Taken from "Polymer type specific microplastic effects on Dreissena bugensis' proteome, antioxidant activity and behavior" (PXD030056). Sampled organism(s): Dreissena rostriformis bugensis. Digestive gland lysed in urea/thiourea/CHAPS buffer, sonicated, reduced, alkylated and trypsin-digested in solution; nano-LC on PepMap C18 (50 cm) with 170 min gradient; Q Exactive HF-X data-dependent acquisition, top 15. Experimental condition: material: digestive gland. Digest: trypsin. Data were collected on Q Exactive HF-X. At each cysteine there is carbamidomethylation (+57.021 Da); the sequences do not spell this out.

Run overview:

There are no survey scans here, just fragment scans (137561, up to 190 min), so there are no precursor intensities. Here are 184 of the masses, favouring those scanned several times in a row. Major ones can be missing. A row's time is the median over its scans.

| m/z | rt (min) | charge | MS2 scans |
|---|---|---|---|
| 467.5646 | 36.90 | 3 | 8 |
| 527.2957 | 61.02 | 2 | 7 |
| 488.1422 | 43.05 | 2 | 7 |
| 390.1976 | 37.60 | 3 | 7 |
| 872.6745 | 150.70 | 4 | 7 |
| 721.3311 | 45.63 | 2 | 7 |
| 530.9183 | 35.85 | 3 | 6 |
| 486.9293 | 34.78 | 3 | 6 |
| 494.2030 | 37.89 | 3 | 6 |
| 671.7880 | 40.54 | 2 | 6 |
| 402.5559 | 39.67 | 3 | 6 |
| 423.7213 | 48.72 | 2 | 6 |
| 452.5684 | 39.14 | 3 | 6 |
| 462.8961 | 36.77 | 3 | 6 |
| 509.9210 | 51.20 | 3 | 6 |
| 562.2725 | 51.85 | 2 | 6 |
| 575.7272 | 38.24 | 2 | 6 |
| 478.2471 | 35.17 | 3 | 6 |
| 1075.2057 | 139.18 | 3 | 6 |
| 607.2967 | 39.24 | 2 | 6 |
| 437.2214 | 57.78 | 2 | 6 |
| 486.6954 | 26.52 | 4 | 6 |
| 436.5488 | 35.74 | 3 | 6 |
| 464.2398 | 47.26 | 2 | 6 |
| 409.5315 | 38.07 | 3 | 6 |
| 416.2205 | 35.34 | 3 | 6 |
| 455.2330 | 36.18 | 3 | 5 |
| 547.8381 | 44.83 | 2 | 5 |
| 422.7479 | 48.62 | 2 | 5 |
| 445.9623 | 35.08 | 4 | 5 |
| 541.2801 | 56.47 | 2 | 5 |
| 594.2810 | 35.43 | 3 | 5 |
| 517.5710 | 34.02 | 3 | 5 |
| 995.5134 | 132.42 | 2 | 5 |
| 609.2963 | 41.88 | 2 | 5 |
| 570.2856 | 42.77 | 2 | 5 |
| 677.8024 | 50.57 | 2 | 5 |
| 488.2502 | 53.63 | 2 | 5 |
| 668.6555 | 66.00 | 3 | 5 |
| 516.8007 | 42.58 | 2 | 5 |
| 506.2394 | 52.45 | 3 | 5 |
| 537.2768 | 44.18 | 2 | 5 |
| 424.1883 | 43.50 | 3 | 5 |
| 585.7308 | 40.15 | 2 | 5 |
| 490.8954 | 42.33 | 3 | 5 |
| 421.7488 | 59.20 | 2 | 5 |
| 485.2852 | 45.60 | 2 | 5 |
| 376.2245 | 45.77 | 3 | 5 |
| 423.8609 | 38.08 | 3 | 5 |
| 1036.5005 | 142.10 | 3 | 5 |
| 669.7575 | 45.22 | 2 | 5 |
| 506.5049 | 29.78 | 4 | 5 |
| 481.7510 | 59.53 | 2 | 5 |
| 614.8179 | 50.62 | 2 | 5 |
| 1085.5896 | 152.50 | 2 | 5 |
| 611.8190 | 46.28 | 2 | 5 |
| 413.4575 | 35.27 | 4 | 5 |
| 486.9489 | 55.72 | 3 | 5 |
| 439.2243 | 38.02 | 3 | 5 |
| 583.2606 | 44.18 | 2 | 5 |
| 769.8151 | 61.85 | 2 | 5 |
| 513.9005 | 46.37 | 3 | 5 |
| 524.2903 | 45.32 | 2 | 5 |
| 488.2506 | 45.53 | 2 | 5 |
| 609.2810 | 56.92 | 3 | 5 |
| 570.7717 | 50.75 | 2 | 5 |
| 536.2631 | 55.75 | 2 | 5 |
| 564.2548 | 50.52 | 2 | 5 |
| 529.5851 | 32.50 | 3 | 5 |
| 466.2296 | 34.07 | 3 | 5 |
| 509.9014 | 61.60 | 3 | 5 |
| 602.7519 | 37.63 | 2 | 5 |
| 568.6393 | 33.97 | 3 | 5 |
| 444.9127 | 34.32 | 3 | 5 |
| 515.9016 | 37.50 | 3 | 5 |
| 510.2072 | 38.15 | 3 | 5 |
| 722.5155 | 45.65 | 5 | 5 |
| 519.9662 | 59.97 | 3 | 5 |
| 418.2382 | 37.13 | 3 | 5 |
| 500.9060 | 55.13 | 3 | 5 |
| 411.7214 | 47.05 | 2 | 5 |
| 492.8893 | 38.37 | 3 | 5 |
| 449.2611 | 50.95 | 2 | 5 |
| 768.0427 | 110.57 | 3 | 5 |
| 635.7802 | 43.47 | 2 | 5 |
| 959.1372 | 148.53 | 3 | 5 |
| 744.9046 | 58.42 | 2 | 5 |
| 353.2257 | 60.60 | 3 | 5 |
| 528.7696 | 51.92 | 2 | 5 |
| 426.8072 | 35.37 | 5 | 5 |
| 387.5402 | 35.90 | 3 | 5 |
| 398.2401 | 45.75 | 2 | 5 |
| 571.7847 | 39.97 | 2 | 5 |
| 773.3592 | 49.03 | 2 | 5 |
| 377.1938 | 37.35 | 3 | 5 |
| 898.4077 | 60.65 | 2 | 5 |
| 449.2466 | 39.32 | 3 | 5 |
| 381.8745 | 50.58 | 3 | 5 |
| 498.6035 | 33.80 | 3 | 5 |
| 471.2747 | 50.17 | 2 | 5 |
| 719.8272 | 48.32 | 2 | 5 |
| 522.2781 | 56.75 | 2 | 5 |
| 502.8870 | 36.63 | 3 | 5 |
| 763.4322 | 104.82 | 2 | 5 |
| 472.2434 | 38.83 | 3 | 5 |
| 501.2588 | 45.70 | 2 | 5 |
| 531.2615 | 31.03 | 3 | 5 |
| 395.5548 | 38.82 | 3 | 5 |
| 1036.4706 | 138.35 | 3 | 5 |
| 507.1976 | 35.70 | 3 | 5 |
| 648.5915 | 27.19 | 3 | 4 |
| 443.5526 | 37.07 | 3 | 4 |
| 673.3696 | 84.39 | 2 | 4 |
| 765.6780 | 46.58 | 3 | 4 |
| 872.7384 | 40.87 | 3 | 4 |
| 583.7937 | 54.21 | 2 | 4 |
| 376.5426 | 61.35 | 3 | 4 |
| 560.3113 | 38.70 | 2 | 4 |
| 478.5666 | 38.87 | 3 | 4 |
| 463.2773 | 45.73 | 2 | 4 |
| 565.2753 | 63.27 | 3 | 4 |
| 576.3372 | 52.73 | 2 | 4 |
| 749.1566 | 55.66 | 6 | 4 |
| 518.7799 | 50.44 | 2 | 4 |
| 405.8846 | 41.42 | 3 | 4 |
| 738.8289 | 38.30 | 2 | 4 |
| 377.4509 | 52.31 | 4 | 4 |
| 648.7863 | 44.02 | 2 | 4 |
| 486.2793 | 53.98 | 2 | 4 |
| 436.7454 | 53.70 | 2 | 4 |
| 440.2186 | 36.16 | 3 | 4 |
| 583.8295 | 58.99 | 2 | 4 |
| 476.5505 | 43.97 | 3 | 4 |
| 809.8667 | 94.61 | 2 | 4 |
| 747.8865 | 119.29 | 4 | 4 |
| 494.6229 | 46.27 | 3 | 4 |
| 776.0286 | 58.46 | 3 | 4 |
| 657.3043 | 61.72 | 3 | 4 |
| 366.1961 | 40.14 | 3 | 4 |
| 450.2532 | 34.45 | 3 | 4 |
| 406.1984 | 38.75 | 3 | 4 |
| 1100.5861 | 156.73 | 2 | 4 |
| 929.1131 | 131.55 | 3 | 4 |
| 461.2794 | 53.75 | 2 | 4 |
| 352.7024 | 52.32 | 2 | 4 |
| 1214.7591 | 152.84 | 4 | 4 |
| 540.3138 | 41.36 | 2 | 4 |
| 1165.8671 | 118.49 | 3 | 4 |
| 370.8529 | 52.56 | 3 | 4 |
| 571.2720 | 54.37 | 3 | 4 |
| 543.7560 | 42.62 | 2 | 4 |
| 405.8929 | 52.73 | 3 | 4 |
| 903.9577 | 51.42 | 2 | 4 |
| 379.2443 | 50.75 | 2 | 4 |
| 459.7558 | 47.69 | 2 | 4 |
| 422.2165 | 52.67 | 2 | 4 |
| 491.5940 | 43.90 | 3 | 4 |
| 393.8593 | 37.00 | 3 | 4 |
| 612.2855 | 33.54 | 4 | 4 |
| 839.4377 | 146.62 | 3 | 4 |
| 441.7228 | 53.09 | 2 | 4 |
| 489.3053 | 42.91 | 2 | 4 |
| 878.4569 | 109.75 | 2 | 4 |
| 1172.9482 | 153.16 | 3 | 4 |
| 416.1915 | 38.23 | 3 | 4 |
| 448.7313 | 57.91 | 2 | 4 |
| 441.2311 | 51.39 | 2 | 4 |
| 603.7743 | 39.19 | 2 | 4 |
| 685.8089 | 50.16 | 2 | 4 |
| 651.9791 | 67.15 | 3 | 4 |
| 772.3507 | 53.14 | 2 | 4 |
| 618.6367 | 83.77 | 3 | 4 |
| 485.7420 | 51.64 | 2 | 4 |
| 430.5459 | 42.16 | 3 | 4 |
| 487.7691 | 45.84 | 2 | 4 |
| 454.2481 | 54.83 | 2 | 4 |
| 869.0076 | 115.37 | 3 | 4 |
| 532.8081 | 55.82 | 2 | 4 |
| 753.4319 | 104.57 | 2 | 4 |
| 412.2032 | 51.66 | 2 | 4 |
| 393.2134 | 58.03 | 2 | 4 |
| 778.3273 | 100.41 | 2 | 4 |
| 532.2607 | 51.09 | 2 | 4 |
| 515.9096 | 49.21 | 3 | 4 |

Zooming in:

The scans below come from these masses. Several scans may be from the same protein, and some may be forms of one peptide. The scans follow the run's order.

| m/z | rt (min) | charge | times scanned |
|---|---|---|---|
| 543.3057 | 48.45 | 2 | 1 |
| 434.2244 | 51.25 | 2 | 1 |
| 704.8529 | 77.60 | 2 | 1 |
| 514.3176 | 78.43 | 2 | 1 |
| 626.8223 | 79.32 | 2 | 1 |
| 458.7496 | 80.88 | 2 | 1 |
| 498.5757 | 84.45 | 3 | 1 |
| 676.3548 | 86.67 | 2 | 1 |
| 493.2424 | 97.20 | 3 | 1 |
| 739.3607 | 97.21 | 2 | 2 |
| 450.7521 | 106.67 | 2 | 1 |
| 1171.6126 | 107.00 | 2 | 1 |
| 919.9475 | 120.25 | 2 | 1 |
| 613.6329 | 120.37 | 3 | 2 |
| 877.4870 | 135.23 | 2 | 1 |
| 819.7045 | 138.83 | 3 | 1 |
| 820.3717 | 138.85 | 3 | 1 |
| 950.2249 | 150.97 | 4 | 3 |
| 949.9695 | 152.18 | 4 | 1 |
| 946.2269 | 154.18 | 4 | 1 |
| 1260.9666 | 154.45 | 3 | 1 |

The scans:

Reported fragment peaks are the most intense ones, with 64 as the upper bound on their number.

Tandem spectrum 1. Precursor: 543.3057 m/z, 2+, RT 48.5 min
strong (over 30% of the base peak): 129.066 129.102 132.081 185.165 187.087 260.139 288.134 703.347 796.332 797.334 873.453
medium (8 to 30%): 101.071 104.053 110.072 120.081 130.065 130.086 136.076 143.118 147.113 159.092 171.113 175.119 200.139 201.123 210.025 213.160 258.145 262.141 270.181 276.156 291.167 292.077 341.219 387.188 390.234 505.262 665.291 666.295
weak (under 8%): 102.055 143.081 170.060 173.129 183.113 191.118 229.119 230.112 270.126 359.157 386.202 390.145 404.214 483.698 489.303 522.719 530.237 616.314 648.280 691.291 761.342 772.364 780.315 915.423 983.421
Candidate sequences:
1. LVGISAQQNR	80%
Protein: Clathrin heavy chain linker core motif domain-containing protein (DPMN_010658, A0A9D4N2N6, Dreissena polymorpha), if the peptide is right
Explained peaks: 101.07 = imm(Q); 175.12 = y1; 185.17 = a2; 213.16 = b2; 270.18 = b3; 616.31 = y5; 703.35 = y6; 873.45 = y8

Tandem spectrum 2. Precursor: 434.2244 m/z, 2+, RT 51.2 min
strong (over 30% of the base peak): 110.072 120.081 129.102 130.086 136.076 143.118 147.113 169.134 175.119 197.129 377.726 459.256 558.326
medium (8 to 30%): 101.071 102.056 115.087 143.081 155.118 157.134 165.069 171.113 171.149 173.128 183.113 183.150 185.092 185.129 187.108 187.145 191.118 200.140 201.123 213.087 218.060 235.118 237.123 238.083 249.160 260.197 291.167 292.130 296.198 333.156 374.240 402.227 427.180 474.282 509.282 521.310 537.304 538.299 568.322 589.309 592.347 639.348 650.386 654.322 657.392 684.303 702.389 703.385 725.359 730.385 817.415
Candidate sequences:
1. AAAFCSLK	60%
Protein: Clathrin heavy chain linker core motif domain-containing protein (DPMN_010658, A0A9D4N2N6, Dreissena polymorpha), if the peptide is right
Explained peaks: 115.09 = a2; 120.08 = imm(F); 129.10 = y1-H2O; 130.09 = y1-NH3; 143.08 = b2; 147.11 = y1; 260.20 = y2; 654.32 = y5; 725.36 = y6

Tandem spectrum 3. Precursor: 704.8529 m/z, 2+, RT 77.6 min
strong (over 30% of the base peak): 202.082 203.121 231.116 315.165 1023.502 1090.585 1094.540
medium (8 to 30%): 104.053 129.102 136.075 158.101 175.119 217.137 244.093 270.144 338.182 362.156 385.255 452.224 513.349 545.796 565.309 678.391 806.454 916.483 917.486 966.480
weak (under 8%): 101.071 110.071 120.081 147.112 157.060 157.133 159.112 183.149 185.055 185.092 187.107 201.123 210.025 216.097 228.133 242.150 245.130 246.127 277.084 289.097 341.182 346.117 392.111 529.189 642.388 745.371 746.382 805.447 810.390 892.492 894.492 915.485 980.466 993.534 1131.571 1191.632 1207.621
Candidate sequences:
1. SNLAGCQIINYR	99%
Protein: Clathrin heavy chain linker core motif domain-containing protein (DPMN_010658, A0A9D4N2N6, Dreissena polymorpha)
Explained peaks: 101.07 = imm(Q); 136.08 = imm(Y); 175.12 = y1; 185.06 = b2-NH3; 202.08 = b2; 228.13 = internal-NL; 242.15 = internal-QI; 289.10 = internal-CQ; 315.17 = b3; 338.18 = y2; 346.12 = internal-GCQ; 452.22 = y3; 565.31 = y4; 678.39 = y5; 806.45 = y6; 966.48 = y7; 1023.50 = y8; 1094.54 = y9; 1207.62 = y10

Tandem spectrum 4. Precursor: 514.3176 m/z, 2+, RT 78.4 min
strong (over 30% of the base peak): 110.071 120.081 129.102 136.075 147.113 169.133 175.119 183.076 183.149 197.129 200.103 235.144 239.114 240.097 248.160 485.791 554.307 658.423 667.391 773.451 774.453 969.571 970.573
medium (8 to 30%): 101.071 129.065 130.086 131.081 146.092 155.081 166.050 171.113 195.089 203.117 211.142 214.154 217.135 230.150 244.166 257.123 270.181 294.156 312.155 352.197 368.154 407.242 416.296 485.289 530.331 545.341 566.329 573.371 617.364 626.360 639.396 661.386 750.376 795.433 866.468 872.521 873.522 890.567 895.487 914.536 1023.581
Candidate sequences:
1. HGVIFLITK	99%
Protein: Clathrin heavy chain linker core motif domain-containing protein (DPMN_010658, A0A9D4N2N6, Dreissena polymorpha)
Explained peaks: 110.07 = imm(H); 120.08 = imm(F); 129.10 = y1-H2O; 130.09 = y1-NH3; 147.11 = y1; 195.09 = b2; 230.15 = y2-H2O; 248.16 = y2; 270.18 = internal-GVI; 294.16 = b3; 407.24 = b4; 554.31 = b5; 639.40 = a6; 667.39 = b6; 890.57 = y8

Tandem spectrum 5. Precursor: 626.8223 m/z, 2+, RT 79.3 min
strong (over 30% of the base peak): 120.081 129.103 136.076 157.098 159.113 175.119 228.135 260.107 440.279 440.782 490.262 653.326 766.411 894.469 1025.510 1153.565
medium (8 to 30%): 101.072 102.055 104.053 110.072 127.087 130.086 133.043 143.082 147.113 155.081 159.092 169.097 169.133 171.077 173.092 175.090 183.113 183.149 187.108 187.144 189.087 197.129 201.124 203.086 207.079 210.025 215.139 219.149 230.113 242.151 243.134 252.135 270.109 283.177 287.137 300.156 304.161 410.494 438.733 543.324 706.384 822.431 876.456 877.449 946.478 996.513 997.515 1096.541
Candidate sequences:
1. VGAMQLYSVER	99%
Protein: Clathrin heavy chain linker core motif domain-containing protein (DPMN_010658, A0A9D4N2N6, Dreissena polymorpha)
Explained peaks: 101.07 = imm(Q); 102.06 = imm(E); 104.05 = imm(M); 129.10 = a2; 136.08 = imm(Y); 157.10 = b2; 159.11 = internal-SV-CO; 169.10 = internal-SV-H2O; 175.09 = internal-AM-CO; 175.12 = y1; 187.11 = internal-SV; 203.09 = internal-AM; 228.14 = b3; 242.15 = internal-QL; 260.11 = internal-MQ; 287.14 = y2-NH3; 304.16 = y2; 438.73 = y7-H2O++; 490.26 = y4; 653.33 = y5; 766.41 = y6; 876.46 = y7-H2O; 877.45 = y7-NH3; 894.47 = y7; 1025.51 = y8; 1096.54 = y9; 1153.57 = y10

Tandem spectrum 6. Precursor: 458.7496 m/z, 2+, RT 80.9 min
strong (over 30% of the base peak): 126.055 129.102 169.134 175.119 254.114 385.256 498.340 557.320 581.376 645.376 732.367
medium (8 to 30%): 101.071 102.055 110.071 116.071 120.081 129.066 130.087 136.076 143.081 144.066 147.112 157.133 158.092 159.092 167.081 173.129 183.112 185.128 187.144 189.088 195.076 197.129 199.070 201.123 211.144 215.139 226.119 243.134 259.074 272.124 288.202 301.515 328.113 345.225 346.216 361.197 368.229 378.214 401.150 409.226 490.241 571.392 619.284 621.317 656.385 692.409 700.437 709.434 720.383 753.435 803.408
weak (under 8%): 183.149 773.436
Candidate sequences:
1. [Acetyl]-TQM[Oxidation]LPIR	99%
Protein: Clathrin heavy chain linker core motif domain-containing protein (DPMN_010658, A0A9D4N2N6, Dreissena polymorpha)
Explained peaks: 101.07 = imm(Q); 116.07 = a1; 144.07 = b1; 158.09 = y1-NH3; 175.12 = y1; 254.11 = b2-H2O; 272.12 = b2; 288.20 = y2; 368.23 = y3-NH3; 385.26 = y3; 401.15 = b3-H2O; 498.34 = y4; 581.38 = y5-CH4SO; 645.38 = y5; 709.43 = y6-CH4SO; 773.44 = y6

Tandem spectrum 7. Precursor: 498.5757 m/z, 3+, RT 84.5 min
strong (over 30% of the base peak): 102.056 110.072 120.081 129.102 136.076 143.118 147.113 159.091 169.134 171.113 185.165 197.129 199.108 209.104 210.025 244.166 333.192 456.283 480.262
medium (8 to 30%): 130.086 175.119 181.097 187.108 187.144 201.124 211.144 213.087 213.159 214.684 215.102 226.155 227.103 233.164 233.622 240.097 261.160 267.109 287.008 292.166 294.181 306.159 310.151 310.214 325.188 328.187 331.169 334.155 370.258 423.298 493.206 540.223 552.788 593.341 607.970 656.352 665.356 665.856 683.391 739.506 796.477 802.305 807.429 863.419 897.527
Candidate sequences:
1. AHTM[Oxidation]TEDVLFWK	99%
Protein: Clathrin heavy chain linker core motif domain-containing protein (DPMN_010658, A0A9D4N2N6, Dreissena polymorpha)
Explained peaks: 102.06 = imm(E); 110.07 = imm(H); 120.08 = imm(F); 129.10 = y1-H2O; 130.09 = y1-NH3; 147.11 = y1; 159.09 = imm(W); 209.10 = b2; 310.15 = b3; 328.19 = internal-DVL; 333.19 = y2; 480.26 = y3; 540.22 = b5-H2O; 593.34 = y4; 802.31 = b7; 807.43 = y6

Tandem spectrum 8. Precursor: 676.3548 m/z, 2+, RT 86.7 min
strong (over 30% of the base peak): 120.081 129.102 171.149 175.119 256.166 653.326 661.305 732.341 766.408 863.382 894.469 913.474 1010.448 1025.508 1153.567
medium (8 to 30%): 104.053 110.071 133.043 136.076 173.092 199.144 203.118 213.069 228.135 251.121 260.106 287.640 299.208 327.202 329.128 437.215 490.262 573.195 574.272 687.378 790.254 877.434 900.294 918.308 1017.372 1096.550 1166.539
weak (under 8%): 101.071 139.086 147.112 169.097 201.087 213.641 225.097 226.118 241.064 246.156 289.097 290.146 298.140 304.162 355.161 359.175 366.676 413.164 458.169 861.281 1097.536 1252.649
Against scan 5, this peptide measures about 99.06 Da heavier. Shared peaks include that scan's y2, y4, y5, y6, y7, y8, y9 and y10. Shifted by that mass: that scan's b2 to 256.17 (b3 here), b3 to 327.20 (b4 here).
Candidate sequences:
1. VVGAMQLYSVER	99%
Protein: Clathrin heavy chain linker core motif domain-containing protein (DPMN_010658, A0A9D4N2N6, Dreissena polymorpha)
Explained peaks: 101.07 = imm(Q); 104.05 = imm(M); 136.08 = imm(Y); 171.15 = a2; 175.12 = y1; 199.14 = b2; 228.14 = internal-VGA; 256.17 = b3; 260.11 = internal-MQ; 299.21 = a4; 304.16 = y2; 327.20 = b4; 359.18 = internal-VGAM; 490.26 = y4; 653.33 = y5; 766.41 = y6; 877.43 = y7-NH3; 894.47 = y7; 1025.51 = y8; 1096.55 = y9; 1153.57 = y10

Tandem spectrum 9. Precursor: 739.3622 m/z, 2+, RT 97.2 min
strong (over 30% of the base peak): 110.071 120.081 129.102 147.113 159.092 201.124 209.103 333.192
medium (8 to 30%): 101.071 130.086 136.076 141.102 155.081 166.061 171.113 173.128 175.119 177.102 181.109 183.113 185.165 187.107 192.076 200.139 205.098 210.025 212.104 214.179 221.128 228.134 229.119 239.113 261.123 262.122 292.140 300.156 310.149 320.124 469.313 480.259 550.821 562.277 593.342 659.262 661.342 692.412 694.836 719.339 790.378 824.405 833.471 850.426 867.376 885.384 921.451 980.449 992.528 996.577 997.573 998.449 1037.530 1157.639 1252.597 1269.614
Relative to scan 7, the neutral mass is about 16.00 Da lighter. Recurring here: scan 7's b2, b3, y1, y2, y3 and y4.
Candidate sequences:
1. AHTMTEDVLFWK	99%
Protein: Clathrin heavy chain linker core motif domain-containing protein (DPMN_010658, A0A9D4N2N6, Dreissena polymorpha)
Explained peaks: 110.07 = imm(H); 120.08 = imm(F); 129.10 = y1-H2O; 130.09 = y1-NH3; 147.11 = y1; 159.09 = imm(W); 181.11 = a2; 209.10 = b2; 239.11 = internal-HT; 292.14 = b3-H2O; 310.15 = b3; 333.19 = y2; 480.26 = y3; 593.34 = y4; 692.41 = y5; 694.84 = y11-H2O++; 867.38 = b8-H2O; 885.38 = b8; 980.45 = b9-H2O; 998.45 = b9; 1037.53 = y8; 1252.60 = y10-NH3; 1269.61 = y10

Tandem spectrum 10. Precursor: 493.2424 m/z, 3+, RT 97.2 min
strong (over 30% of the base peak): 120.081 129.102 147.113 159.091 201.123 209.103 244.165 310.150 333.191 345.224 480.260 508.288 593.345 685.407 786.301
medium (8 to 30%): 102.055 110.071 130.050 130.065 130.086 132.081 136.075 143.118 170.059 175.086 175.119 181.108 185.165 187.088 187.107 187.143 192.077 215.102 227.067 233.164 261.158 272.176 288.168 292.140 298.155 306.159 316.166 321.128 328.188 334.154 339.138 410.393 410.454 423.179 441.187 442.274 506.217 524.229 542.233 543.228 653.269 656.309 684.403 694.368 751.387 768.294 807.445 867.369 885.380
The same neutral mass as scan 9, in a different charge state and at about the same time. Recurring here: scan 9's b2, b3, b8, y1, y2, y3 and y4.
Candidate sequences:
1. AHTMTEDVLFWK	99%
Protein: Clathrin heavy chain linker core motif domain-containing protein (DPMN_010658, A0A9D4N2N6, Dreissena polymorpha)
Explained peaks: 102.06 = imm(E); 110.07 = imm(H); 120.08 = imm(F); 129.10 = y1-H2O; 130.09 = y1-NH3; 147.11 = y1; 159.09 = imm(W); 181.11 = a2; 187.11 = internal-DV-CO; 209.10 = b2; 215.10 = internal-DV; 233.16 = internal-LF-CO; 261.16 = internal-LF; 292.14 = b3-H2O; 306.16 = internal-FW-CO; 310.15 = b3; 316.17 = y2-NH3; 328.19 = internal-DVL; 333.19 = y2; 334.15 = internal-FW; 423.18 = b4-H2O; 441.19 = b4; 480.26 = y3; 524.23 = b5-H2O; 542.23 = b5; 593.35 = y4; 653.27 = b6-H2O; 768.29 = b7-H2O; 786.30 = b7; 807.45 = y6; 867.37 = b8-H2O; 885.38 = b8

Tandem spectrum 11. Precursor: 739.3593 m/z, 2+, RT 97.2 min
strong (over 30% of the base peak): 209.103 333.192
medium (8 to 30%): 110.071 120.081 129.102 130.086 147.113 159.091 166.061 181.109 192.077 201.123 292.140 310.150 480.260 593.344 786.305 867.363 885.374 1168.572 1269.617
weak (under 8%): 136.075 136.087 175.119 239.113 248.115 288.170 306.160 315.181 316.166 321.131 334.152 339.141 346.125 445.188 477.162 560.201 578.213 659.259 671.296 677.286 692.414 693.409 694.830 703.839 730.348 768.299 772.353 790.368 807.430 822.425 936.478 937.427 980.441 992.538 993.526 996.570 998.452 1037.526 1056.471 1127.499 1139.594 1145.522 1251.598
The same neutral mass as scan 10, in a different charge state and at about the same time. Recurring here: that scan's b3, b7, b8, y1, y2, y3, y4 and y6.
Candidate sequences:
1. AHTMTEDVLFWK	99%
Protein: Clathrin heavy chain linker core motif domain-containing protein (DPMN_010658, A0A9D4N2N6, Dreissena polymorpha)
Explained peaks: 110.07 = imm(H); 120.08 = imm(F); 129.10 = y1-H2O; 130.09 = y1-NH3; 147.11 = y1; 159.09 = imm(W); 181.11 = a2; 209.10 = b2; 239.11 = internal-HT; 292.14 = b3-H2O; 306.16 = internal-FW-CO; 310.15 = b3; 315.18 = y2-H2O; 316.17 = y2-NH3; 333.19 = y2; 334.15 = internal-FW; 346.13 = internal-TED; 445.19 = internal-TEDV; 477.16 = internal-MTED; 480.26 = y3; 593.34 = y4; 692.41 = y5; 694.83 = y11-H2O++; 703.84 = y11++; 730.35 = parent-H2O++; 768.30 = b7-H2O; 786.31 = b7; 807.43 = y6; 867.36 = b8-H2O; 885.37 = b8; 936.48 = y7; 980.44 = b9-H2O; 998.45 = b9; 1037.53 = y8; 1127.50 = b10-H2O; 1145.52 = b10; 1168.57 = y9; 1251.60 = y10-H2O; 1269.62 = y10

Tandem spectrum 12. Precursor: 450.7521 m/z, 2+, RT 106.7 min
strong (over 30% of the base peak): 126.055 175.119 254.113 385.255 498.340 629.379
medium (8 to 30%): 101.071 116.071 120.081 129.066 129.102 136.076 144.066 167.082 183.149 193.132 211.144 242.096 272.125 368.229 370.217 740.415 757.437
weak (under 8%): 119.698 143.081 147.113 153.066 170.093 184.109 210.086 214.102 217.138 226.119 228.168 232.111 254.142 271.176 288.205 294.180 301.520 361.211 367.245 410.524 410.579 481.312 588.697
Relative to scan 6, this peptide measures about 16.00 Da lighter. The peaks in common include scan 6's b1, b2, y1, y2, y3 and y4. Moved by the same mass: that scan's y5 to 629.38, y6 to 757.44.
Candidate sequences:
1. [Acetyl]-TQMLPIR	99%
Protein: Clathrin heavy chain linker core motif domain-containing protein (DPMN_010658, A0A9D4N2N6, Dreissena polymorpha)
Explained peaks: 101.07 = imm(Q); 116.07 = a1; 144.07 = b1; 175.12 = y1; 183.15 = internal-LP-CO; 211.14 = internal-LP; 254.11 = b2-H2O; 271.18 = y2-NH3; 272.13 = b2; 288.21 = y2; 367.25 = y3-H2O; 368.23 = y3-NH3; 385.26 = y3; 481.31 = y4-NH3; 498.34 = y4; 629.38 = y5; 740.42 = y6-NH3; 757.44 = y6

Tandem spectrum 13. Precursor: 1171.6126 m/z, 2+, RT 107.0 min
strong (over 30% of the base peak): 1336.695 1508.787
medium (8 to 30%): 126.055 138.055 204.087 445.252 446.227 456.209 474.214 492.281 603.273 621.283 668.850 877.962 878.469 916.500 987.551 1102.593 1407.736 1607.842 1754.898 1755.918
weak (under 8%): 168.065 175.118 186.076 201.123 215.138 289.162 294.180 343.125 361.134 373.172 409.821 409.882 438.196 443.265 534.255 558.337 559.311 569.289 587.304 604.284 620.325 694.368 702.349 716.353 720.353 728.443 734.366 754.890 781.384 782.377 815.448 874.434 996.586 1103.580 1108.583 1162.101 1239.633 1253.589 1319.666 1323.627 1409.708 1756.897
Candidate sequences:
1. ISGDTIFVTAPHDATSGIIGVNR as its M+1 isotope	99%
Protein: Clathrin heavy chain linker core motif domain-containing protein (DPMN_010658, A0A9D4N2N6, Dreissena polymorpha)
Explained peaks: 175.12 = y1; 201.12 = b2; 215.14 = internal-TI; 289.16 = y2; 361.13 = internal-SGDT; 373.17 = b4; 445.25 = y4; 446.23 = a5; 456.21 = b5-H2O; 474.21 = b5; 558.34 = y5; 559.31 = a6; 569.29 = b6-H2O; 587.30 = b6; 620.33 = b12++; 668.85 = y13++; 716.35 = b7-H2O; 728.44 = y7; 734.37 = b7; 754.89 = y15++; 877.96 = y17++; 878.47 = y17++ isotope; 987.55 = y10; 1102.59 = b11; 1162.10 = parent-H2O++; 1239.63 = b12; 1319.67 = y13-NH3; 1336.70 = y13; 1407.74 = y14; 1508.79 = y15; 1607.84 = y16; 1754.90 = y17

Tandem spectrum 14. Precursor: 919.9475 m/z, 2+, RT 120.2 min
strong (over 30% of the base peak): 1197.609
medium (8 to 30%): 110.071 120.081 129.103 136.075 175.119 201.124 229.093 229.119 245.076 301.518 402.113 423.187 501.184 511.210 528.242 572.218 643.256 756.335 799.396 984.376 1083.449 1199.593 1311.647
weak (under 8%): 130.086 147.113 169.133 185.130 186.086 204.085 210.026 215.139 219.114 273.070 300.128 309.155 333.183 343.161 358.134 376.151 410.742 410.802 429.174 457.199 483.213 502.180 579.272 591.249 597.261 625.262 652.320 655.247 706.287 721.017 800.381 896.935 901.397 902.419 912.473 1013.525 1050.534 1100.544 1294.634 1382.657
Candidate sequences:
1. VENNANPSTIFCFAVR	99%
Protein: Clathrin heavy chain linker core motif domain-containing protein (DPMN_010658, A0A9D4N2N6, Dreissena polymorpha)
Explained peaks: 120.08 = imm(F); 175.12 = y1; 186.09 = internal-NA; 201.12 = a2; 215.14 = internal-TI; 219.11 = internal-FA; 229.09 = internal-NN; 229.12 = b2; 300.13 = internal-NNA; 343.16 = b3; 358.13 = internal-ENN; 429.17 = internal-ENNA; 457.20 = b4; 511.21 = b5-NH3; 528.24 = b5; 625.26 = b6-NH3; 652.32 = y5; 799.40 = y6; 912.47 = y7; 1013.53 = y8; 1100.54 = y9; 1197.61 = y10; 1294.63 = y11-NH3; 1311.65 = y11

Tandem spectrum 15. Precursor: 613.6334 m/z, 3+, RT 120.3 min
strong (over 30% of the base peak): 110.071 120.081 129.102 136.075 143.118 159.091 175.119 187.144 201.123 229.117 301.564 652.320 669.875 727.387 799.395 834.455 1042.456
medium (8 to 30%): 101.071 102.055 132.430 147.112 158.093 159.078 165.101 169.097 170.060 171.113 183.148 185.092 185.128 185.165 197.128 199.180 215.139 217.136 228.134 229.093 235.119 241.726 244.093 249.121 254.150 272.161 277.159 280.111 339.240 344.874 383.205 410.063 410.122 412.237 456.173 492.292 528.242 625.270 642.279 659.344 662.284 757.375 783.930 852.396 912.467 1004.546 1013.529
Same neutral mass as scan 14, in a different charge state and at about the same time. Recurring here: that scan's b2, b5, y1, y5, y6, y7 and y8.
Candidate sequences:
1. VENNANPSTIFCFAVR	99%
Protein: Clathrin heavy chain linker core motif domain-containing protein (DPMN_010658, A0A9D4N2N6, Dreissena polymorpha)
Explained peaks: 102.06 = imm(E); 120.08 = imm(F); 158.09 = y1-NH3; 175.12 = y1; 201.12 = a2; 229.12 = b2; 492.29 = y4; 528.24 = b5; 625.27 = b6-NH3; 642.28 = b6; 652.32 = y5; 799.40 = y6; 912.47 = y7; 1013.53 = y8

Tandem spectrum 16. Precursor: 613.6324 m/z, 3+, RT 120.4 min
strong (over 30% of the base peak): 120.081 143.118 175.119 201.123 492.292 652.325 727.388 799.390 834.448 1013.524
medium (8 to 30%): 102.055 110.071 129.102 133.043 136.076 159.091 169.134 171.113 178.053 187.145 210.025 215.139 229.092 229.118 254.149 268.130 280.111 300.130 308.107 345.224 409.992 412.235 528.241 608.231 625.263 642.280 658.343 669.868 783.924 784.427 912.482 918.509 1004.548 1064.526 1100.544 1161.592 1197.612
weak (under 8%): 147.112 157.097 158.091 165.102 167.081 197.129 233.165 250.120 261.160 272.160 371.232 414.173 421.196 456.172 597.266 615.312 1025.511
The same precursor as scan 15 and at about the same time. Shared peaks include that scan's b5, b6, y1, y4, y5, y6, y7 and y8.
Candidate sequences:
1. VENNANPSTIFCFAVR	99%
Protein: Clathrin heavy chain linker core motif domain-containing protein (DPMN_010658, A0A9D4N2N6, Dreissena polymorpha)
Explained peaks: 102.06 = imm(E); 120.08 = imm(F); 133.04 = imm(C(cam)); 143.12 = internal-AV-CO; 158.09 = y1-NH3; 171.11 = internal-AV; 175.12 = y1; 187.15 = internal-TI-CO; 197.13 = internal-TI-H2O; 201.12 = a2; 215.14 = internal-TI; 229.09 = internal-NN; 229.12 = b2; 233.17 = internal-IF-CO; 261.16 = internal-IF; 280.11 = internal-FC-CO; 300.13 = internal-NNA; 308.11 = internal-FC; 345.22 = y3; 414.17 = internal-NNAN; 492.29 = y4; 528.24 = b5; 625.26 = b6-NH3; 642.28 = b6; 652.33 = y5; 799.39 = y6; 912.48 = y7; 1013.52 = y8; 1100.54 = y9; 1197.61 = y10

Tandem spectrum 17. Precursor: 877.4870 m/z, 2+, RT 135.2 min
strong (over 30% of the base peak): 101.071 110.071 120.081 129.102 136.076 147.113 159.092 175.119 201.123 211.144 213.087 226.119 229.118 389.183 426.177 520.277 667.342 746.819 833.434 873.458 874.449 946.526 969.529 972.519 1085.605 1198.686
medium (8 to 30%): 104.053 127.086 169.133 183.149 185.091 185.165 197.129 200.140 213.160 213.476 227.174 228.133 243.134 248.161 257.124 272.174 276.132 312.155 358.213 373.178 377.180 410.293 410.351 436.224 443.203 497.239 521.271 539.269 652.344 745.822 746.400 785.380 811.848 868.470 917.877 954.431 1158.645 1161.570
Candidate sequences:
1. QQWLLLVGISAQQNR	99%
Protein: Clathrin heavy chain linker core motif domain-containing protein (DPMN_010658, A0A9D4N2N6, Dreissena polymorpha)
Explained peaks: 101.07 = a1; 159.09 = imm(W); 175.12 = y1; 257.12 = b2; 426.18 = b3-NH3; 443.20 = b3; 652.34 = b5-NH3; 873.46 = y8; 972.52 = y9; 1085.61 = y10; 1198.69 = y11

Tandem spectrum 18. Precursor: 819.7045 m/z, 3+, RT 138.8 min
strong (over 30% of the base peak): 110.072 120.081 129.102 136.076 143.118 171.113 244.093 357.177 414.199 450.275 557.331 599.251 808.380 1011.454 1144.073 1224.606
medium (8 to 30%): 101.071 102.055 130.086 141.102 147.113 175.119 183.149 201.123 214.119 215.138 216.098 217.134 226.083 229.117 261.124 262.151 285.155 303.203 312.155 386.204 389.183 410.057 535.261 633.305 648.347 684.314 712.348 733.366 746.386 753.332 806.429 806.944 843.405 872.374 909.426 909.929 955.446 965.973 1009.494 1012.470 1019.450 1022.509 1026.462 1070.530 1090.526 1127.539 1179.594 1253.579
Candidate sequences:
1. YGYVHLYDIENAFCIYM[Oxidation]NR	99%
Protein: Clathrin heavy chain linker core motif domain-containing protein (DPMN_010658, A0A9D4N2N6, Dreissena polymorpha)
Explained peaks: 102.06 = imm(E); 110.07 = imm(H); 120.08 = imm(F); 136.08 = imm(Y); 175.12 = y1; 357.18 = internal-IEN; 535.26 = y4-CH4SO; 648.35 = y5-CH4SO; 684.31 = b11++; 712.35 = y5; 733.37 = b6; 808.38 = y6-CH4SO; 872.37 = y6; 955.45 = y7-CH4SO; 1011.45 = b8; 1019.45 = y7; 1253.58 = b10

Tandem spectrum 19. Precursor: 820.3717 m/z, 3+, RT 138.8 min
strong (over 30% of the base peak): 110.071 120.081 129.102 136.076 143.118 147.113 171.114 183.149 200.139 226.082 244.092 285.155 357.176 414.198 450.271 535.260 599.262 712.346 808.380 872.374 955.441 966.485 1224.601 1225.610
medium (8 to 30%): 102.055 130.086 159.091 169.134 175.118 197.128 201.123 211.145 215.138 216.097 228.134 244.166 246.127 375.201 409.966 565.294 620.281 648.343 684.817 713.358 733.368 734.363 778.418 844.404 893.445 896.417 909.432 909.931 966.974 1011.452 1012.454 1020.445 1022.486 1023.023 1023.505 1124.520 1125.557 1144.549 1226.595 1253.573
Candidate sequences:
1. YGYVHLYDIENAFCIYM[Oxidation]NR as its M+2 isotope	95%
2. YGYVHLYDIEN[Deamidated]AFCIYM[Oxidation]NR as its M+1 isotope	5%
A deamidated peptide is hard to tell from a heavier isotope of the unmodified one.
Protein: Clathrin heavy chain linker core motif domain-containing protein (DPMN_010658, A0A9D4N2N6, Dreissena polymorpha)
Explained peaks for the first candidate: 102.06 = imm(E); 110.07 = imm(H); 120.08 = imm(F); 136.08 = imm(Y); 175.12 = y1; 357.18 = internal-IEN; 535.26 = y4-CH4SO; 599.26 = y4; 620.28 = b5; 648.34 = y5-CH4SO; 712.35 = y5; 733.37 = b6; 808.38 = y6-CH4SO; 872.37 = y6; 896.42 = b7; 955.44 = y7-CH4SO; 1011.45 = b8; 1012.45 = b8 isotope; 1124.52 = b9; 1253.57 = b10

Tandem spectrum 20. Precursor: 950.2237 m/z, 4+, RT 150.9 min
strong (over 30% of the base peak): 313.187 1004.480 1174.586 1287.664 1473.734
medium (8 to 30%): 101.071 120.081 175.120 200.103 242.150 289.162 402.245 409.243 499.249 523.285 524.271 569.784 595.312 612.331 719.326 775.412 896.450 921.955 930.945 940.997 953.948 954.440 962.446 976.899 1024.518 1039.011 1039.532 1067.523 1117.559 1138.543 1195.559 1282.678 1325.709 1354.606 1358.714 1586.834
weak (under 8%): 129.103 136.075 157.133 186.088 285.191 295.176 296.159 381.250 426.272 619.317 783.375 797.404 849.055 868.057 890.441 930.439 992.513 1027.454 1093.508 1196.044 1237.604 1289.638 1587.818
Candidate sequences:
1. FQEHLQLQNVGINAANIGFSTLTM[Oxidation]ESDKFICVR as its M+1 isotope	50%
2. FQEHLQLQNVGIN[Deamidated]AANIGFSTLTM[Oxidation]ESDKFICVR	35%
A deamidated peptide is hard to tell from a heavier isotope of the unmodified one.
Protein: Clathrin heavy chain linker core motif domain-containing protein (DPMN_010658, A0A9D4N2N6, Dreissena polymorpha)
Explained peaks for the first candidate: 101.07 = imm(Q); 120.08 = imm(F); 175.12 = y1; 569.78 = b9++; 619.32 = b10++; 783.38 = b6; 896.45 = b7; 921.96 = y16-CH4SO++; 953.95 = y16++; 1024.52 = b8; 1039.53 = b19-NH3++; 1067.52 = y18++; 1138.54 = b9; 1174.59 = y31+++; 1195.56 = y21++

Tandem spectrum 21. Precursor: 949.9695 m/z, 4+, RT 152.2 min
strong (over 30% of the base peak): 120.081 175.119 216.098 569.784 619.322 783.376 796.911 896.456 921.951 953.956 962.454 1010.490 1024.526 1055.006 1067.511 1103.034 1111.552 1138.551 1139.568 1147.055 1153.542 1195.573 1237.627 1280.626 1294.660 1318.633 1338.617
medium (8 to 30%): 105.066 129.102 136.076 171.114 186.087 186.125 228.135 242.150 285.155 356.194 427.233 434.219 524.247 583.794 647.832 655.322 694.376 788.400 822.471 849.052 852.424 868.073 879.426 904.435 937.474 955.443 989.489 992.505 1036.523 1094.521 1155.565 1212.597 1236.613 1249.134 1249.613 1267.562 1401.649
Candidate sequences:
1. FQEHLQLQNVGINAANIGFSTLTM[Oxidation]ESDKFICVR	99%
Protein: Clathrin heavy chain linker core motif domain-containing protein (DPMN_010658, A0A9D4N2N6, Dreissena polymorpha)
Explained peaks: 120.08 = imm(F); 171.11 = internal-GI; 175.12 = y1; 186.09 = internal-NA; 228.14 = internal-IN; 242.15 = internal-LQ; 285.16 = internal-GIN; 356.19 = internal-LQN; 434.22 = y3; 569.78 = b9++; 619.32 = b10++; 647.83 = b11++; 655.32 = b5; 694.38 = y5; 783.38 = b6; 788.40 = b14-NH3++; 796.91 = b14++; 822.47 = y6; 879.43 = b7-NH3; 896.46 = b7; 921.95 = y16-CH4SO++; 937.47 = y7; 953.96 = y16++; 1010.49 = y17++; 1024.53 = b8; 1067.51 = y18++; 1094.52 = y19-NH3++; 1103.03 = y19++; 1138.55 = b9; 1195.57 = y21++; 1237.63 = b10; 1249.13 = b23++; 1280.63 = y23++; 1294.66 = b11; 1401.65 = y11

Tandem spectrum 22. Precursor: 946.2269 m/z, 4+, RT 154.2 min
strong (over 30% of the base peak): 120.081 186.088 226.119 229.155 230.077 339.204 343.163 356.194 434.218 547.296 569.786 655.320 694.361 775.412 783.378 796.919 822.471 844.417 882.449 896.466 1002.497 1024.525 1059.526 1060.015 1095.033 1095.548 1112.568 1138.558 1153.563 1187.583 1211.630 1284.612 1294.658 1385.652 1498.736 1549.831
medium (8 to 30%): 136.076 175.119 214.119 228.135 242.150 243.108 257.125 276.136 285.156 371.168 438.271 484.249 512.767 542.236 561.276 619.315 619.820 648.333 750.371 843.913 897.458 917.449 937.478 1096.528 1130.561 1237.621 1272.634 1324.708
Candidate sequences:
1. FQEHLQLQNVGINAANIGFSTLTMESDKFICVR as its M+1 isotope	99%
Protein: Clathrin heavy chain linker core motif domain-containing protein (DPMN_010658, A0A9D4N2N6, Dreissena polymorpha)
Explained peaks: 120.08 = imm(F); 175.12 = y1; 186.09 = internal-NA; 214.12 = internal-NV; 228.14 = internal-IN; 242.15 = internal-LQ; 243.11 = internal-QN; 257.13 = internal-NAA; 276.14 = b2; 285.16 = internal-GIN; 356.19 = internal-LQN; 371.17 = internal-NAAN; 434.22 = y3; 484.25 = internal-QLQN; 512.77 = b8++; 542.24 = b4; 547.30 = y4; 561.28 = b9-NH3++; 569.79 = b9++; 619.32 = b10++; 619.82 = b10++ isotope; 655.32 = b5; 694.36 = y5; 783.38 = b6; 796.92 = b14++; 822.47 = y6; 843.91 = y14++; 844.42 = y14++ isotope; 896.47 = b7; 917.45 = y15++; 937.48 = y7; 1002.50 = y17++; 1024.53 = b8; 1059.53 = y18++; 1095.03 = y19++; 1130.56 = y20++; 1138.56 = b9; 1153.56 = y9; 1187.58 = y21++; 1237.62 = b10; 1272.63 = y23++; 1284.61 = y10; 1294.66 = b11; 1385.65 = y11; 1498.74 = y12

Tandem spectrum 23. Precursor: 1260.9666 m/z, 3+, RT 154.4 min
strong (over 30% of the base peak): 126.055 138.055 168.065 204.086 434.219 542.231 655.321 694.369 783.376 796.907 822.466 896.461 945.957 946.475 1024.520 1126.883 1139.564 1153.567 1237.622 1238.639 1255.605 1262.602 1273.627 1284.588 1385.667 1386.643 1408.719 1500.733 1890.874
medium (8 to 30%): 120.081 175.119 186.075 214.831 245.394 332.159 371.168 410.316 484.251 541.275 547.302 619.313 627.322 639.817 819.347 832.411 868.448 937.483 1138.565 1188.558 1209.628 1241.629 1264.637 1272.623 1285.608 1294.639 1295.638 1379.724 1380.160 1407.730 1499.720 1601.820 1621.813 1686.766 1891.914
Against scan 21, this peptide measures about 15.97 Da lighter. Shared peaks include scan 21's b10++, b11, b14++, y1, y3, y5, y6 and y7. Shifted by that mass, divided by the ion's charge: that scan's y11 to 1385.67, y16++ to 945.96, y23++ to 1272.62.
Candidate sequences:
1. FQEHLQLQNVGINAANIGFSTLTMESDKFICVR	99%
Protein: Clathrin heavy chain linker core motif domain-containing protein (DPMN_010658, A0A9D4N2N6, Dreissena polymorpha)
Explained peaks: 120.08 = imm(F); 175.12 = y1; 371.17 = internal-NAAN; 434.22 = y3; 484.25 = internal-QLQN; 542.23 = b4; 547.30 = y4; 619.31 = b10++; 627.32 = a5; 655.32 = b5; 694.37 = y5; 783.38 = b6; 796.91 = b14++; 822.47 = y6; 896.46 = b7; 937.48 = y7; 945.96 = y16++; 1024.52 = b8; 1138.57 = b9; 1139.56 = b9 isotope; 1153.57 = y9; 1209.63 = a10; 1237.62 = b10; 1272.62 = y23++; 1284.59 = y10; 1294.64 = b11; 1295.64 = b11 isotope; 1385.67 = y11; 1407.73 = b12; 1890.87 = y16

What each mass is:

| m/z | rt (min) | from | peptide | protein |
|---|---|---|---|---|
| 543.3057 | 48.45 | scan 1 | LVGISAQQNR (uncertain) | Clathrin heavy chain linker core motif domain-containing protein (A0A9D4N2N6), if the peptide is right |
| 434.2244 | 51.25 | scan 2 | AAAFCSLK (uncertain) | Clathrin heavy chain linker core motif domain-containing protein (A0A9D4N2N6), if the peptide is right |
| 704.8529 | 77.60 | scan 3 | SNLAGCQIINYR | Clathrin heavy chain linker core motif domain-containing protein (A0A9D4N2N6) |
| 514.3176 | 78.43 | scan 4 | HGVIFLITK | Clathrin heavy chain linker core motif domain-containing protein (A0A9D4N2N6) |
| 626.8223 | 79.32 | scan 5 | VGAMQLYSVER | Clathrin heavy chain linker core motif domain-containing protein (A0A9D4N2N6) |
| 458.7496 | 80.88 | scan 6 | [Acetyl]-TQM[Oxidation]LPIR | Clathrin heavy chain linker core motif domain-containing protein (A0A9D4N2N6) |
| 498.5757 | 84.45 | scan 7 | AHTM[Oxidation]TEDVLFWK | Clathrin heavy chain linker core motif domain-containing protein (A0A9D4N2N6) |
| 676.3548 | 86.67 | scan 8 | VVGAMQLYSVER | Clathrin heavy chain linker core motif domain-containing protein (A0A9D4N2N6) |
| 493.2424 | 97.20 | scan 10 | AHTMTEDVLFWK | Clathrin heavy chain linker core motif domain-containing protein (A0A9D4N2N6) |
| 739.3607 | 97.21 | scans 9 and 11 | AHTMTEDVLFWK | Clathrin heavy chain linker core motif domain-containing protein (A0A9D4N2N6) |
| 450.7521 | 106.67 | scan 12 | [Acetyl]-TQMLPIR | Clathrin heavy chain linker core motif domain-containing protein (A0A9D4N2N6) |
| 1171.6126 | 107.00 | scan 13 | ISGDTIFVTAPHDATSGIIGVNR as its M+1 isotope | Clathrin heavy chain linker core motif domain-containing protein (A0A9D4N2N6) |
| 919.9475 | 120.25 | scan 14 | VENNANPSTIFCFAVR | Clathrin heavy chain linker core motif domain-containing protein (A0A9D4N2N6) |
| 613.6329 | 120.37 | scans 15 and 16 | VENNANPSTIFCFAVR | Clathrin heavy chain linker core motif domain-containing protein (A0A9D4N2N6) |
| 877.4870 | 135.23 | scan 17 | QQWLLLVGISAQQNR | Clathrin heavy chain linker core motif domain-containing protein (A0A9D4N2N6) |
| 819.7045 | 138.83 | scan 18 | YGYVHLYDIENAFCIYM[Oxidation]NR | Clathrin heavy chain linker core motif domain-containing protein (A0A9D4N2N6) |
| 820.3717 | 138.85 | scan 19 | YGYVHLYDIENAFCIYM[Oxidation]NR as its M+2 isotope | Clathrin heavy chain linker core motif domain-containing protein (A0A9D4N2N6) |
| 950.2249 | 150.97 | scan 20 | FQEHLQLQNVGINAANIGFSTLTM[Oxidation]ESDKFICVR as its M+1 isotope (uncertain) | Clathrin heavy chain linker core motif domain-containing protein (A0A9D4N2N6) |
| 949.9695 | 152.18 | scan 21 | FQEHLQLQNVGINAANIGFSTLTM[Oxidation]ESDKFICVR | Clathrin heavy chain linker core motif domain-containing protein (A0A9D4N2N6) |
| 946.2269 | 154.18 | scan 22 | FQEHLQLQNVGINAANIGFSTLTMESDKFICVR as its M+1 isotope | Clathrin heavy chain linker core motif domain-containing protein (A0A9D4N2N6) |
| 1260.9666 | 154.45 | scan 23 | FQEHLQLQNVGINAANIGFSTLTMESDKFICVR | Clathrin heavy chain linker core motif domain-containing protein (A0A9D4N2N6) |

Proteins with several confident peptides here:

- Scans 3, 4, 5, 6, 7, 8, 9, 10, 11, 12, 13, 14, 15, 16, 17, 18, 19, 20, 21, 22 and 23: 11 peptides of Clathrin heavy chain linker core motif domain-containing protein (DPMN_010658, A0A9D4N2N6, Dreissena polymorpha). These scans cover residues 2-41, 110-121, 155-166, 171-197, 215-230 and 279-329 of its 727 residues. Scans 1 and 2 may belong here too.